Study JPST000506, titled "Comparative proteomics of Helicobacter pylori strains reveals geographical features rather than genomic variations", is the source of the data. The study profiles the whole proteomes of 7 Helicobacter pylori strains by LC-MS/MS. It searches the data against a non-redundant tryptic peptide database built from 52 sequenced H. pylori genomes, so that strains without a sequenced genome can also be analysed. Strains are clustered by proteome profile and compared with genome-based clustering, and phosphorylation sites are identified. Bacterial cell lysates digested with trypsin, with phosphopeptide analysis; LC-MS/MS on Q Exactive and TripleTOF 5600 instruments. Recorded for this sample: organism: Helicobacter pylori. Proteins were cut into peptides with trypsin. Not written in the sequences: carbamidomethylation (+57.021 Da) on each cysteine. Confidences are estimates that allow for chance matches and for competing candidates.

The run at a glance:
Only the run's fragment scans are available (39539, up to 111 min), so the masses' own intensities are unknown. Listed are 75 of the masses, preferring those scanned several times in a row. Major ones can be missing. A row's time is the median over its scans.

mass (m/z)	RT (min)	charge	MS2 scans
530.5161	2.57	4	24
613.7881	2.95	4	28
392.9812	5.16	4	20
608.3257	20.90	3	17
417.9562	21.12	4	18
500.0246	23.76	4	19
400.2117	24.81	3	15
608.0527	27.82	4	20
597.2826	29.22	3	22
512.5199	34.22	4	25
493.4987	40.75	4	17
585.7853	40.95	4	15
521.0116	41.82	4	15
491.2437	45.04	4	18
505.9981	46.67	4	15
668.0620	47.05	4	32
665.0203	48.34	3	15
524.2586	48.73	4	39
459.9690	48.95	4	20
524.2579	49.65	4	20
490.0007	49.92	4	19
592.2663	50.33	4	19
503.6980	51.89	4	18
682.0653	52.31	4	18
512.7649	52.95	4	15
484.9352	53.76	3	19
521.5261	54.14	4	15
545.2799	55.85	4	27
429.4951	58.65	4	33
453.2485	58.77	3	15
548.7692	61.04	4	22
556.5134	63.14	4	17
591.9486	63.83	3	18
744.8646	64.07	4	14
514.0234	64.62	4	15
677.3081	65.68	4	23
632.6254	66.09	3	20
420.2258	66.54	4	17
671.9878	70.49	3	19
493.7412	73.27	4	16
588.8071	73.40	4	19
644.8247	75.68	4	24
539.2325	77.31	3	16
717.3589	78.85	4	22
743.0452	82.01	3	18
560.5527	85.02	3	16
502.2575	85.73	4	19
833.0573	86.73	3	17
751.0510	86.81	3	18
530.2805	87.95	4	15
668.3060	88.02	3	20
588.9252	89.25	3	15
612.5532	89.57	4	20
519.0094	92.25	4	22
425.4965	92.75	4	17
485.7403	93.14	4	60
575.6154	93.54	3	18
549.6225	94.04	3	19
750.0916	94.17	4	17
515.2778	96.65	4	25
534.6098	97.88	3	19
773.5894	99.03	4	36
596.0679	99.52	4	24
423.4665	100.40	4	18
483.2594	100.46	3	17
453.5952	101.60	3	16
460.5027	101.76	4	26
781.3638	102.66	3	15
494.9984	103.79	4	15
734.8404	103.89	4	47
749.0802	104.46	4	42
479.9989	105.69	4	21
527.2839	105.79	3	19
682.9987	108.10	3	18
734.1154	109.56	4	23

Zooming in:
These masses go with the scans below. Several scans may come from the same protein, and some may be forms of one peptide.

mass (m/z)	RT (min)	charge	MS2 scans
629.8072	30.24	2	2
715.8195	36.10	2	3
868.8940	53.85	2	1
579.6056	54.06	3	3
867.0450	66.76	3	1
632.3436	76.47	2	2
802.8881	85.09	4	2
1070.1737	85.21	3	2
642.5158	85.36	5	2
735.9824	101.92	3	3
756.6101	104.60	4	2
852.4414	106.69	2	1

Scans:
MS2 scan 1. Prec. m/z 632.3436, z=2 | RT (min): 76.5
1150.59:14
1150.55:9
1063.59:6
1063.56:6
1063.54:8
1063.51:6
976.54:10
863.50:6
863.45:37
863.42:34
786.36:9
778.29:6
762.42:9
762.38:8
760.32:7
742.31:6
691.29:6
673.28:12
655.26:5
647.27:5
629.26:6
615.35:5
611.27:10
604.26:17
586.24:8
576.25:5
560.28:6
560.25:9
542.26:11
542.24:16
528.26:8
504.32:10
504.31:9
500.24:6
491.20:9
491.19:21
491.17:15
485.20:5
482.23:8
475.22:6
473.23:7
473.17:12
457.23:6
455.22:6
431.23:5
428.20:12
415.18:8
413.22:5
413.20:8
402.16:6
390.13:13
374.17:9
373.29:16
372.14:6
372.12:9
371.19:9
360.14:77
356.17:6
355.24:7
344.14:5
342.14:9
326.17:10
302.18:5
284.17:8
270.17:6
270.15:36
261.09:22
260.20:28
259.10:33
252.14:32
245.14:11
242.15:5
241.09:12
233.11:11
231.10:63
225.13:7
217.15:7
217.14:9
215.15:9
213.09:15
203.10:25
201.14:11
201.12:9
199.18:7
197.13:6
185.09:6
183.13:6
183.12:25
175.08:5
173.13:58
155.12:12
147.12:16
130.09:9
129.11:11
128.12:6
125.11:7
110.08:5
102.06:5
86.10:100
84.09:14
Marked peaks: y2 +LK = 260.20, y3 +I = 373.29, y4 +M = 504.32, y6 +EE = 762.42, y7 +T = 863.45, y8 +I = 976.54, y9 +S = 1063.56, y10 +S = 1150.59, b2 +LS = 201.12, y1-17 = 130.09, y5-18 = 615.35, b2-18 = 183.12, b3-18 = 270.15, a2 = 173.13, int EMI-18 = 356.17, int TEE = 360.14, int EMI = 374.17, int ITEE = 473.23, int TEEM = 491.19
Top hit: LSSITEEMILK, 99%
From: Uncharacterized protein (F7209_01630, A0ABD6HHD2)

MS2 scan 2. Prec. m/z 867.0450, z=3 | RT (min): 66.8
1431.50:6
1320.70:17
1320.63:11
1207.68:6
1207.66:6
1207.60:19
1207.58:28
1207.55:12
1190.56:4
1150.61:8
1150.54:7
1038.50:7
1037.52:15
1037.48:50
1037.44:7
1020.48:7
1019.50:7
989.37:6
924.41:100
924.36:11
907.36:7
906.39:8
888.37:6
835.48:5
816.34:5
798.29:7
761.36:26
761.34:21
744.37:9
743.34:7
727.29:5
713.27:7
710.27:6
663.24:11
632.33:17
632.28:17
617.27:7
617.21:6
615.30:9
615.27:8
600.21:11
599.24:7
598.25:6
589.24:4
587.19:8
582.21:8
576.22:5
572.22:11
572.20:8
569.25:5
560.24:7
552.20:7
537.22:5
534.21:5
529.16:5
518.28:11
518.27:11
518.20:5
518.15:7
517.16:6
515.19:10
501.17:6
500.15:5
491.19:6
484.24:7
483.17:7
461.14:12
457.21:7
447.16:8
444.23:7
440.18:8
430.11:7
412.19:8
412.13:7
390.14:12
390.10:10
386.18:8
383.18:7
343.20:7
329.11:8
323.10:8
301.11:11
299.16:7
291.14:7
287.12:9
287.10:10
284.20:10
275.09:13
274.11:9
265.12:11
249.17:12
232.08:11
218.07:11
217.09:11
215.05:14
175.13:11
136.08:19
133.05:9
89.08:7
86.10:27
Marked peaks: y1 +R = 175.13, y5 = 518.27, y6 +N = 632.33, y7 +E = 761.36, y8 +Y = 924.41, y9 +I = 1037.52, y10 +I = 1150.61, y11 +G = 1207.60, y12 +L = 1320.70, b2 +AC = 232.08, b4 +ND = 461.14, b5 +G = 518.15, y4-17 = 444.23, y6-17 = 615.27, y7-18 = 743.34, y8-18 = 906.39, y8-17 = 907.36, y9-18 = 1019.50, y9-17 = 1020.48, y11-17 = 1190.56, b3-17 = 329.11, b5-18 = 500.15, b6-18 = 599.24, b6-17 = 600.21, int SEG = 274.11, int LGI = 284.20, int NDG = 287.10, int TQL = 343.20, int CND = 390.10, int CTQ = 390.14, Y immonium = 136.08
Top hit: ACNDGVSEGCTQLGIIYENGQGTR, 99%
From: Putative beta-lactamase HcpE (hcpE, O25021)

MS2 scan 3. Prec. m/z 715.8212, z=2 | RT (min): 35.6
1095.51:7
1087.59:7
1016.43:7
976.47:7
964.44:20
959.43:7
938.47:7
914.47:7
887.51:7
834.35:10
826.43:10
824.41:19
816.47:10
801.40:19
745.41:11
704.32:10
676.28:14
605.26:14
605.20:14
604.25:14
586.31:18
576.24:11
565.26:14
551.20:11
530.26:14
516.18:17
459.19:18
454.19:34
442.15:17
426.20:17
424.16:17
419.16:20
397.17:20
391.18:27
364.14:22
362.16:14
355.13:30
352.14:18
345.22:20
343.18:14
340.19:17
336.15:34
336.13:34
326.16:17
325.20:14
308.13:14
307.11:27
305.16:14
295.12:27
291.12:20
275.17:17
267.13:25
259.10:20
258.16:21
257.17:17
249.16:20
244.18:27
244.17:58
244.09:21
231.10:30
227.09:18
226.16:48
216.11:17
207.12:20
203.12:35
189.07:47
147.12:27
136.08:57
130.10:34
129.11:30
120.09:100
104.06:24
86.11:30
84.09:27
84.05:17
Marked peaks: y2 +PK = 244.17, y6 = 586.31, y8 +SQ = 801.40, y9 +Y = 964.44, y10 +M = 1095.51, b2 +MG = 189.07, b3 +F = 336.15, a3 = 308.13
Top hit: MGFMYSQGDAVPK, 90%
From: Putative beta-lactamase HcpE (hcpE, O25021)

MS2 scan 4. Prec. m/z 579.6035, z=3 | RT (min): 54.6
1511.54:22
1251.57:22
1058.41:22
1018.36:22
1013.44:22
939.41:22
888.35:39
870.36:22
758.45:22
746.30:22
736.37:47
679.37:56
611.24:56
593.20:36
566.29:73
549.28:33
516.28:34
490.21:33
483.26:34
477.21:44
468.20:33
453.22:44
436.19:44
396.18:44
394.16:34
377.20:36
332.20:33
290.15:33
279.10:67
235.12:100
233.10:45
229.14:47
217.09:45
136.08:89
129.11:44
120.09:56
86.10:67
Marked peaks: y2 +DR = 290.15, y3 +Y = 453.22, y4 +I = 566.29, y5 +I = 679.37, b2 +HP = 235.12, b5 +ESC = 611.24, b7 +YN = 888.35, b9 +LG = 1058.41, y3-17 = 436.19, y4-17 = 549.28, b4-18^2+ = 217.09, b5-18 = 593.20, b7-18 = 870.36
Top hit: HPESCYNLGIIYDR, 99%
From: Putative beta-lactamase HcpE (hcpE, O25021)

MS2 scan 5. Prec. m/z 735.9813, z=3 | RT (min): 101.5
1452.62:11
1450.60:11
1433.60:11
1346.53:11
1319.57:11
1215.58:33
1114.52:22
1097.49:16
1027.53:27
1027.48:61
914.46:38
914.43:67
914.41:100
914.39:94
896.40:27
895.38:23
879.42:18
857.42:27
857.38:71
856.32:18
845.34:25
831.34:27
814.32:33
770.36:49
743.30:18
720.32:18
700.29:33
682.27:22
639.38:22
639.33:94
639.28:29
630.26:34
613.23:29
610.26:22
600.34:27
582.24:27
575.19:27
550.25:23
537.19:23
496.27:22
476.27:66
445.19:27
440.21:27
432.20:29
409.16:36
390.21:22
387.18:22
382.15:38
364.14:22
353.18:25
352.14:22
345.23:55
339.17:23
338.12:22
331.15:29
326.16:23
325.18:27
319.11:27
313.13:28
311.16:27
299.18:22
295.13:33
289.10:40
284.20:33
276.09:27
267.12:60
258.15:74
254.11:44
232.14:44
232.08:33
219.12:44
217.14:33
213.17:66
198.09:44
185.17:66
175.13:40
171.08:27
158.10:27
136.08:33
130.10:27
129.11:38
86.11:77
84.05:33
Marked peaks: y2 +GR = 232.14, y3 +L = 345.23, y4 +M = 476.27, y5 +Y = 639.33, y6 +M = 770.36, y7 +S = 857.42, y8 +G = 914.43, y9 +L = 1027.53, y10 +S = 1114.52, b2 +AC = 232.08, b3 +G = 289.10, b6 +LNN = 630.26, y1-17 = 158.10, y8-18 = 896.40, y10-17 = 1097.49, b6-17 = 613.23, b7-17 = 700.29, int SLG = 258.15, int CAS = 319.11, int CGL = 331.15, int SMY-18 = 364.14, int SMY = 382.15, int CASL = 432.20, int CGLN = 445.19
Top hit: ACGLNNSSGCASLGSMYMLGR, 99%
From: a variant or close relative of Putative beta-lactamase HcpE (hcpE, O25021)

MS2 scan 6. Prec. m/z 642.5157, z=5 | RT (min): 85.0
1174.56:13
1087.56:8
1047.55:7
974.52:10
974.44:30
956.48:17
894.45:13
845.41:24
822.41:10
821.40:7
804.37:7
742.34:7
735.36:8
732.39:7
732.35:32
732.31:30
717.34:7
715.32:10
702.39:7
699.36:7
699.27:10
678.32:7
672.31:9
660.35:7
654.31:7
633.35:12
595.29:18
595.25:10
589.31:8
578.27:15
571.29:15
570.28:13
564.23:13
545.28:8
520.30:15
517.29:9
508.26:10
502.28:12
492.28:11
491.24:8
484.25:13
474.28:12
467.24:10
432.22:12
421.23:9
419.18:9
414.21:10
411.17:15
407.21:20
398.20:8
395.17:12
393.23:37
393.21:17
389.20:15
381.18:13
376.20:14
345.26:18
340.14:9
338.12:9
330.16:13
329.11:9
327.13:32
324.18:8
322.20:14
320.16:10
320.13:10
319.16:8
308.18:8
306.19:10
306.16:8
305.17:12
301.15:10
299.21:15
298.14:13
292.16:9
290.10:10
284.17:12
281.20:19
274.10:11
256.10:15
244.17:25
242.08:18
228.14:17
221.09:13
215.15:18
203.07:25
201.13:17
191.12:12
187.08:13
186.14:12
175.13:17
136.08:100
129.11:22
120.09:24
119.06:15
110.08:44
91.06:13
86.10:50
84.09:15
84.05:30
Marked peaks: y2 +FR = 322.20, y3 +A = 393.23, y4 +D = 508.26, y5 +S = 595.29, y5^2+ = 298.14, y6 +H = 732.35, y7 +I = 845.41, y8 +E = 974.44, y9 +I = 1087.56, y10 +S = 1174.56, y13^2+ +GSD = 717.34, b3 +GKL = 299.21, b10^2+ = 517.29, y2-17 = 305.17, y3-17 = 376.20, y4-17 = 491.24, y5-17 = 578.27, y6-17 = 715.32, y7-18^2+ = 414.21, y8-18 = 956.48, b3-18 = 281.20, b12-18^2+ = 633.35, int SDA = 274.10, int SDS = 290.10, int PAH = 306.16, int SLE = 330.16, int PAHT = 407.21, int HSDA = 411.17, int PAHTL = 520.30
Top hit: GKLPAHTLSQSYSLEYGSDSIEIHSDAFR, 90%
From: Adenine phosphoribosyltransferase (apt, O25296)

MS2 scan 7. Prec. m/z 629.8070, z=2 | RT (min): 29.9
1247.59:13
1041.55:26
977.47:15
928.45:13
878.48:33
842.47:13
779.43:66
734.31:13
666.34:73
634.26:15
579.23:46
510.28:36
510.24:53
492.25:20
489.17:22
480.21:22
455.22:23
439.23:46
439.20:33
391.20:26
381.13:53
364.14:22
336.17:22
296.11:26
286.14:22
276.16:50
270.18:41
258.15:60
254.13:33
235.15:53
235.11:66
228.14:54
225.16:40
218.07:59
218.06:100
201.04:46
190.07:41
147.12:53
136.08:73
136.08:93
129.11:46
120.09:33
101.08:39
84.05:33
Marked peaks: y1 +K = 147.12, y2 +E = 276.16, y3 +Y = 439.23, y4 +A = 510.24, y6 +GV = 666.34, y7 +L = 779.43, y8 +V = 878.48, y9 +Y = 1041.55, b2 +GC = 218.06, b3 +Y = 381.13, y2-18 = 258.15, y4-18 = 492.25, a2 = 190.07, int GVA = 228.14, int AY = 235.11, int VLG = 270.18, int GVAY = 391.20, Y immonium = 136.08
Top hit: GCYVLGVAYEK, 99%
From: Putative beta-lactamase HcpE (hcpE, O25021)

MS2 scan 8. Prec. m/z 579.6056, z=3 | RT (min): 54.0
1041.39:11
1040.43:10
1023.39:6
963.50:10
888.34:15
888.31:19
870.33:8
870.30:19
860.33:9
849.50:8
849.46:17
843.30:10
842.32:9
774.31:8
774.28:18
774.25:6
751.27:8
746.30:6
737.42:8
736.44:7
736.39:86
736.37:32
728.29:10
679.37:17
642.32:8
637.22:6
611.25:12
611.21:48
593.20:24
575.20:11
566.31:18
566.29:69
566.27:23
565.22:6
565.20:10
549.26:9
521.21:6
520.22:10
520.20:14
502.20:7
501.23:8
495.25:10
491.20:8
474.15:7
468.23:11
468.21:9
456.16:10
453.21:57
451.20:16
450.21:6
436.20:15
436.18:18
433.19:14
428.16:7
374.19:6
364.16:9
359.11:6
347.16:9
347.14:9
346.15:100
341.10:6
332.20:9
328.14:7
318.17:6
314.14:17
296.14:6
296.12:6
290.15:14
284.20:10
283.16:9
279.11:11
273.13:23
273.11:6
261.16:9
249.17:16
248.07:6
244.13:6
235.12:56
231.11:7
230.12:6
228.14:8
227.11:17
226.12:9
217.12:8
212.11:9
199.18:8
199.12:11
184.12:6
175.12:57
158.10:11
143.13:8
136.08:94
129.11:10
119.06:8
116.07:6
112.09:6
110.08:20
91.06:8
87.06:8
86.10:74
The same precursor as scan 4. Recurring here: that scan's b2, b7, y2, y4 and y5.
Marked peaks: y1 +R = 175.12, y2 +D = 290.15, y3 +Y = 453.21, y3^2+ = 227.11, y4 +I = 566.29, y5 +I = 679.37, y6 +G = 736.39, y7 +L = 849.50, y8 +N = 963.50, b2 +HP = 235.12, b3 +E = 364.16, b4 +S = 451.20, b5 +C = 611.21, b6 +Y = 774.28, b7 +N = 888.34, b8^2+ +L = 501.23, y1-17 = 158.10, y2-17 = 273.13, y3-17 = 436.18, y4-17 = 549.26, b2-18 = 217.12, b3-18 = 346.15, b4-18 = 433.19, b5-18 = 593.20, b7-18 = 870.33, b9-18 = 1040.43, b9-17 = 1041.39, b9-17^2+ = 521.21, a7 = 860.33, int SC = 248.07, int PESCY = 637.22, int PESCYN = 751.27
Top hit: HPESCYNLGIIYDR, 99%
From: Putative beta-lactamase HcpE (hcpE, O25021)

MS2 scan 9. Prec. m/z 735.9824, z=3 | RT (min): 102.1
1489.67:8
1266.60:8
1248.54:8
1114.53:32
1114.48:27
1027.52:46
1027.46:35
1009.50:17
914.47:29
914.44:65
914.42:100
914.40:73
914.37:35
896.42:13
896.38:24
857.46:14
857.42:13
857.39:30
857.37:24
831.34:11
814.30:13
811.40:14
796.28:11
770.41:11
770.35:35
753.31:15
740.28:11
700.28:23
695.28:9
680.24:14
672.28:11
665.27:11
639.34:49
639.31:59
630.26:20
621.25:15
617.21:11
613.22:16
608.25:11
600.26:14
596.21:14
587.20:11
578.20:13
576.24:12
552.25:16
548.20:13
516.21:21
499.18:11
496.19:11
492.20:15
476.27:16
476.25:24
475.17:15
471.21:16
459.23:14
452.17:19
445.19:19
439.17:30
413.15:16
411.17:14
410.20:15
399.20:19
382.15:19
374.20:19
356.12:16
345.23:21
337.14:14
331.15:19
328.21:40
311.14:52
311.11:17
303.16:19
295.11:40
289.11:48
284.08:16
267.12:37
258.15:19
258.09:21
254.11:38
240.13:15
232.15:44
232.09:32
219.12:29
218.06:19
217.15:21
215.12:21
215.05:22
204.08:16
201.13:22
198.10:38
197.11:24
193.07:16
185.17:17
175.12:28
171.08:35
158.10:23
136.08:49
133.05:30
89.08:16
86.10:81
The same precursor as scan 5. The peaks in common include scan 5's y2, y3, y4, y5, y6, y8, y9 and y10.
Marked peaks: y1 +R = 175.12, y2 +G = 232.15, y3 +L = 345.23, y4 +M = 476.27, y5 +Y = 639.34, y6 +M = 770.35, y7 +S = 857.39, y8 +G = 914.42, y9 +L = 1027.52, y10 +S = 1114.53, y14 = 1489.67, b3 +ACG = 289.11, b5 +LN = 516.21, b6 +N = 630.26, y1-17 = 158.10, y2-17 = 215.12, y3-17 = 328.21, y4-17 = 459.23, y8-18 = 896.42, y9-18 = 1009.50, b5-17 = 499.18, b6-17 = 613.22, b7-17 = 700.28, a2 = 204.08, int SLG-18 = 240.13, int SLG = 258.15, int CGL = 331.15, int SMY = 382.15, int GLNN = 399.20, int GSMY = 439.17, int CGLN = 445.19, C(cam) immonium = 133.05
Top hit: ACGLNNSSGCASLGSMYMLGR, 99%
From: a variant or close relative of Putative beta-lactamase HcpE (hcpE, O25021)

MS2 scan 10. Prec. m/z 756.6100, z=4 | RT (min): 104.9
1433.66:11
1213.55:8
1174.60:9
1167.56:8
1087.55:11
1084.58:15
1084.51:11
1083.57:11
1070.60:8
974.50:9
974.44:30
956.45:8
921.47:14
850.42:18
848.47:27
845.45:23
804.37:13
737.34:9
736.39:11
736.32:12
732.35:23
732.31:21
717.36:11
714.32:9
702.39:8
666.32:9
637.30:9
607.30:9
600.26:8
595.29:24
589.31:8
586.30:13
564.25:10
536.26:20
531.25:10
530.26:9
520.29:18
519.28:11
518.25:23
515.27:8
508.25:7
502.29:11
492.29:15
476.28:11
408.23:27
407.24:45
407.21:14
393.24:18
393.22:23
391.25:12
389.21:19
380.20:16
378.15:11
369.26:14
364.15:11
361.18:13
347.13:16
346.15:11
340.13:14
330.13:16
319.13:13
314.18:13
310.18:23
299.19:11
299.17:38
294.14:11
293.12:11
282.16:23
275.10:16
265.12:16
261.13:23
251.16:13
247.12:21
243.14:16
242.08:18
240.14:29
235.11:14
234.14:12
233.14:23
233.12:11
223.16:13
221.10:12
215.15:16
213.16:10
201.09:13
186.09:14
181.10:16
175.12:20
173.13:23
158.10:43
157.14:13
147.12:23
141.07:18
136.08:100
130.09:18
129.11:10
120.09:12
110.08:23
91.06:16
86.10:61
Compared with scan 6, this peptide measures about 185.13 Da lighter. Recurring here: that scan's y4, y5, y6, y8 and y9.
Marked peaks: y1 +R = 175.12, y3 +AF = 393.22, y4 +D = 508.25, y5 +S = 595.29, y6 +H = 732.35, y7 +I = 845.45, y8 +E = 974.44, y9 +I = 1087.55, y10 +S = 1174.60, y13 +GSD = 1433.66, y13^2+ = 717.36, b5 = 520.29, b8 +LSQ = 848.47, y1-17 = 158.10, y6-18 = 714.32, y8-18 = 956.45, b5-18 = 502.29, b7-18 = 702.39, b11-18 = 1167.56
Top hit: LPAHTLSQSYSLEYGSDSIEIHSDAFR, 90%
From: Adenine phosphoribosyltransferase (apt, O25296)

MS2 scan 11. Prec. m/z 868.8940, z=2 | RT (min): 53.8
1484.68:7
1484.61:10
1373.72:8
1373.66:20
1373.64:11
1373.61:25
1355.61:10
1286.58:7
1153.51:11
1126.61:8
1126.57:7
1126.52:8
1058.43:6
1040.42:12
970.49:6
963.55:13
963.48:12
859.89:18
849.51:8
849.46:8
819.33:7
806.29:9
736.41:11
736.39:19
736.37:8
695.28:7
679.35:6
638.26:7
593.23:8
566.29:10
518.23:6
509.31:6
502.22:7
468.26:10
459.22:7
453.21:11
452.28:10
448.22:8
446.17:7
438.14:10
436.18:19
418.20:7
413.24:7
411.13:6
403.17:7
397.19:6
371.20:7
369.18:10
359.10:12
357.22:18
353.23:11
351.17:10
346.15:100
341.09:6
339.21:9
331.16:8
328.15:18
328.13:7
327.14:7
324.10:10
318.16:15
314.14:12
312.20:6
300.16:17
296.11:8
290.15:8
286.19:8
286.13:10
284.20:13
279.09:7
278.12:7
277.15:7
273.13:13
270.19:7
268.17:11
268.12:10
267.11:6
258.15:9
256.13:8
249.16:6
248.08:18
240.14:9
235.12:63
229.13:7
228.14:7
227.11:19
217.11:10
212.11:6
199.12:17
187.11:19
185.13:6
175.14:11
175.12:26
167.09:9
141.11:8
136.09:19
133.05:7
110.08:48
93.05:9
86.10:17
The same neutral mass as scan 4, at another charge. Recurring here: scan 4's b2, y2, y3, y4 and y5.
Marked peaks: y1 +R = 175.12, y2 +D = 290.15, y3 +Y = 453.21, y4 +I = 566.29, y5 +I = 679.35, y6 +G = 736.39, y7 +L = 849.51, y8 +N = 963.55, y9 +Y = 1126.61, y10 +C = 1286.58, y11 +S = 1373.66, b2 +HP = 235.12, b9 = 1058.43, y2-17 = 273.13, y3-17 = 436.18, y11-18 = 1355.61, y12-18 = 1484.68, b2-18 = 217.11, b3-18 = 346.15, b5-18 = 593.23, b9-18 = 1040.42, b10-18 = 1153.51, prec-18^2+ = 859.89, int LGI = 284.20, int PES = 314.14, int SCY = 411.13, int CYN = 438.14, int YNLG = 448.22
Top hit: HPESCYNLGIIYDR, 99%
From: Putative beta-lactamase HcpE (hcpE, O25021)

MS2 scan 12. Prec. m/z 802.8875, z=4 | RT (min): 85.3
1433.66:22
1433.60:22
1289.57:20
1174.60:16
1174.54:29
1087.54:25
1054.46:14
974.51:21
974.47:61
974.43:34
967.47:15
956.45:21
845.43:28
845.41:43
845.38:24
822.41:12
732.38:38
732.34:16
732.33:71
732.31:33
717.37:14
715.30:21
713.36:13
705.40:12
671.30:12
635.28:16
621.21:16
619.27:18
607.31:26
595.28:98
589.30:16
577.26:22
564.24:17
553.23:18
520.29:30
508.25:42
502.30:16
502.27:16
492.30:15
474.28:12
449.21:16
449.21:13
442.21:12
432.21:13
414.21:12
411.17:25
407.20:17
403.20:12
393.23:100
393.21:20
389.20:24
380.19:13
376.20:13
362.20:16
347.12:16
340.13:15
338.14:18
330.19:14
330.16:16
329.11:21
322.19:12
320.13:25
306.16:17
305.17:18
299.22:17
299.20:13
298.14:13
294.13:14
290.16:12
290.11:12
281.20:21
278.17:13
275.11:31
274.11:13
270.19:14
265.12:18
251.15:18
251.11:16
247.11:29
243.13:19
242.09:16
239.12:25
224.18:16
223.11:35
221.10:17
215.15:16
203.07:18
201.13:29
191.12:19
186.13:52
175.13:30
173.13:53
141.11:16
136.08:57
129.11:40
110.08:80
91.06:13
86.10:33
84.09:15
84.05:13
Same neutral mass as scan 6, in a different charge state and at about the same time. Shared peaks include scan 6's y2, y3, y4, y5, y5^2+, y6, y7 and y9.
Marked peaks: y2 +FR = 322.19, y3 +A = 393.23, y4 +D = 508.25, y5 +S = 595.28, y5^2+ = 298.14, y6 +H = 732.34, y7 +I = 845.43, y8 +E = 974.47, y9 +I = 1087.54, y10 +S = 1174.60, y11 +D = 1289.57, y13 +GS = 1433.66, b3 +GKL = 299.20, b7 = 705.40, y2-17 = 305.17, y3-17 = 376.20, y5-18 = 577.26, y6-17 = 715.30, y7-18^2+ = 414.21, y8-18 = 956.45, b3-18 = 281.20, b3-18^2+ = 141.11, int PAH = 306.16, int GSDS = 347.12, int EIH = 380.19, int PAHT = 407.20, int HSDA = 411.17, int PAHTL = 520.29, int PAHTLS = 607.31
Top hit: GKLPAHTLSQSYSLEYGSDSIEIHSDAFR, 90%
From: Adenine phosphoribosyltransferase (apt, O25296)

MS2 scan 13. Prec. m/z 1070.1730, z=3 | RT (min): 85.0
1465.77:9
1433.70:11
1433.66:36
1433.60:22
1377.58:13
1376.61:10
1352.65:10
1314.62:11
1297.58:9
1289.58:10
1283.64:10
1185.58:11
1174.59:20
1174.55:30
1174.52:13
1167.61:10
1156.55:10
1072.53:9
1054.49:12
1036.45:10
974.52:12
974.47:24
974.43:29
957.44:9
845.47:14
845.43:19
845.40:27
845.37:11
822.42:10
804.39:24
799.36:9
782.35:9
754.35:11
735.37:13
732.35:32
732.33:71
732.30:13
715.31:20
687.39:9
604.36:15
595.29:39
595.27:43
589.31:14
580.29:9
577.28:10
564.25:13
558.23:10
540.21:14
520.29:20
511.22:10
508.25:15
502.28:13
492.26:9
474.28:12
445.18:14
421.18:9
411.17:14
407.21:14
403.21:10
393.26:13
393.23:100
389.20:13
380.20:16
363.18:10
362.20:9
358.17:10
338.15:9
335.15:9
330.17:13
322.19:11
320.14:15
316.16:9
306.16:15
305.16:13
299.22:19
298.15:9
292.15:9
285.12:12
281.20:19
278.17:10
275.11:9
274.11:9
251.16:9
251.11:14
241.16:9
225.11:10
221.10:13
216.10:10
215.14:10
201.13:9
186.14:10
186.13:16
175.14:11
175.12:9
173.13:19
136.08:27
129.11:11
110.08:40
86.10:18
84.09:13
The same neutral mass as scan 12, at another charge and at about the same time. Shared peaks include scan 12's y5, y5^2+, y6, y7, y8, y10, y11 and y13.
Marked peaks: y1 +R = 175.12, y2 +F = 322.19, y3 +A = 393.23, y4 +D = 508.25, y5 +S = 595.27, y5^2+ = 298.15, y6 +H = 732.35, y7 +I = 845.43, y8 +E = 974.47, y10 +SI = 1174.59, y11 +D = 1289.58, y12 +S = 1376.61, y13 +G = 1433.66, b2 +GK = 186.13, b3 +L = 299.22, b6 +PAH = 604.36, b12 = 1283.64, y2-17 = 305.16, y5-18 = 577.28, y6-17 = 715.31, y6-17^2+ = 358.17, y8-17 = 957.44, y10-18 = 1156.55, y18-17^2+ = 1036.45, b3-18 = 281.20, b7-18 = 687.39, b13-18 = 1352.65, b14-18 = 1465.77, int PAH = 306.16, int SLE = 330.17, int EIH = 380.20, int PAHT = 407.21, int HSDA = 411.17, int SDAF = 421.18, int PAHTL = 520.29
Top hit: GKLPAHTLSQSYSLEYGSDSIEIHSDAFR, 99%
From: Adenine phosphoribosyltransferase (apt, O25296)

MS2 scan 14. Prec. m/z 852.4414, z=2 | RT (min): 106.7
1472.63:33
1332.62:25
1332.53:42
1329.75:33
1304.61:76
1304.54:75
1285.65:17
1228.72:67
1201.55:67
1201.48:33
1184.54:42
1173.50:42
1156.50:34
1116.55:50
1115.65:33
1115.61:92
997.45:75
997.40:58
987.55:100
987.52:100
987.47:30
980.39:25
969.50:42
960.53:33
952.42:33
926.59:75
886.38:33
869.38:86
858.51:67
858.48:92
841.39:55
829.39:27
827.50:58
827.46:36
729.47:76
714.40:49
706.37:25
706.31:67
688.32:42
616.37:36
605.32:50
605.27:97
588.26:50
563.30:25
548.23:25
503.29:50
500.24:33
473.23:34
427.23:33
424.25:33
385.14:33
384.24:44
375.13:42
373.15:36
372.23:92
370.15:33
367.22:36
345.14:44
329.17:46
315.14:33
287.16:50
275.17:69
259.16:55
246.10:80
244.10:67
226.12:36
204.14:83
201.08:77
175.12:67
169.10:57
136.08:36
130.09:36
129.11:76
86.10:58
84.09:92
Marked peaks: y1 +R = 175.12, y4 +QSI = 503.29, y5 +L = 616.37, y6 +L = 729.47, y7 +E = 858.51, y8 +E = 987.55, y9 +K = 1115.65, y10 +L = 1228.72, y11 +T = 1329.75, b2 +MN = 246.10, b3 +E = 375.13, b7-17 = 829.39, R immonium = 129.11
Top hit: MNETLKEELLQSIR, 99%
From: Adenine phosphoribosyltransferase (apt, O25296)

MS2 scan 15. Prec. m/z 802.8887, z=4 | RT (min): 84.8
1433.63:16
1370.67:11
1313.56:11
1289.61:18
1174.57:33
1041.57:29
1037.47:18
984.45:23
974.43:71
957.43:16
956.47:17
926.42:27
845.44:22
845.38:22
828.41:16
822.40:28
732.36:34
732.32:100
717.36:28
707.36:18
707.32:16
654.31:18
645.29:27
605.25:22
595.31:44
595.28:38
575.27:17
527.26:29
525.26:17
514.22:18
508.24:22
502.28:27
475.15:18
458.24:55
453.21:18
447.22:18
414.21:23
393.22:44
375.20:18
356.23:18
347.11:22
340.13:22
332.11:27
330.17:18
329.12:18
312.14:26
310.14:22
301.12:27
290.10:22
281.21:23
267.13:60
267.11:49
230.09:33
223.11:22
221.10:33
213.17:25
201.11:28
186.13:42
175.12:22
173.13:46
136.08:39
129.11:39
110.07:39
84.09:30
Same precursor as scan 12. Recurring here: scan 12's y3, y4, y5, y7 and y13.
Marked peaks: y1 +R = 175.12, y3 +AF = 393.22, y4 +D = 508.24, y5 +S = 595.28, y6 +H = 732.36, y7 +I = 845.44, y8 +E = 974.43, y10 +SI = 1174.57, y11 +D = 1289.61, y11^2+ = 645.29, y13 +GS = 1433.63, y13^2+ = 717.36, b2 +GK = 186.13, b13 = 1370.67, y7-17 = 828.41, y7-18^2+ = 414.21, y8-18 = 956.47, y8-17 = 957.43, int SDS = 290.10, int SLE = 330.17, int GSDS = 347.11, int IHSD = 453.21, R immonium = 129.11
Top hit: GKLPAHTLSQSYSLEYGSDSIEIHSDAFR, 90%
From: Adenine phosphoribosyltransferase (apt, O25296)

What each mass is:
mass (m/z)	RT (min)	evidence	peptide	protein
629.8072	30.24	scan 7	GCYVLGVAYEK	hcpE
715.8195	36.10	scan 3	MGFMYSQGDAVPK	hcpE
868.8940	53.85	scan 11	HPESCYNLGIIYDR	hcpE
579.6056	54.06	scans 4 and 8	HPESCYNLGIIYDR	hcpE
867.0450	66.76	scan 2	ACNDGVSEGCTQLGIIYENGQGTR	hcpE
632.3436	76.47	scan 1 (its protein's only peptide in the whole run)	LSSITEEMILK	Uncharacterized protein (A0ABD6HHD2) (rests on one peptide)
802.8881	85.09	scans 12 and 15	GKLPAHTLSQSYSLEYGSDSIEIHSDAFR	apt
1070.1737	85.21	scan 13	GKLPAHTLSQSYSLEYGSDSIEIHSDAFR	apt
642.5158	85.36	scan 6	GKLPAHTLSQSYSLEYGSDSIEIHSDAFR	apt
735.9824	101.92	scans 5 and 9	ACGLNNSSGCASLGSMYMLGR	a variant or close relative of hcpE
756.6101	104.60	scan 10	LPAHTLSQSYSLEYGSDSIEIHSDAFR	apt
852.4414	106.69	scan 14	MNETLKEELLQSIR	apt

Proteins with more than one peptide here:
- Scans 2, 3, 4, 5, 7, 8, 9 and 11: 5 peptides of Putative beta-lactamase HcpE (hcpE, O25021) or of its close relatives.
- Scans 6, 10, 12, 13, 14 and 15: 3 peptides of Adenine phosphoribosyltransferase (apt, O25296). These scans cover residues 1-14 and 87-115 of its 179 residues.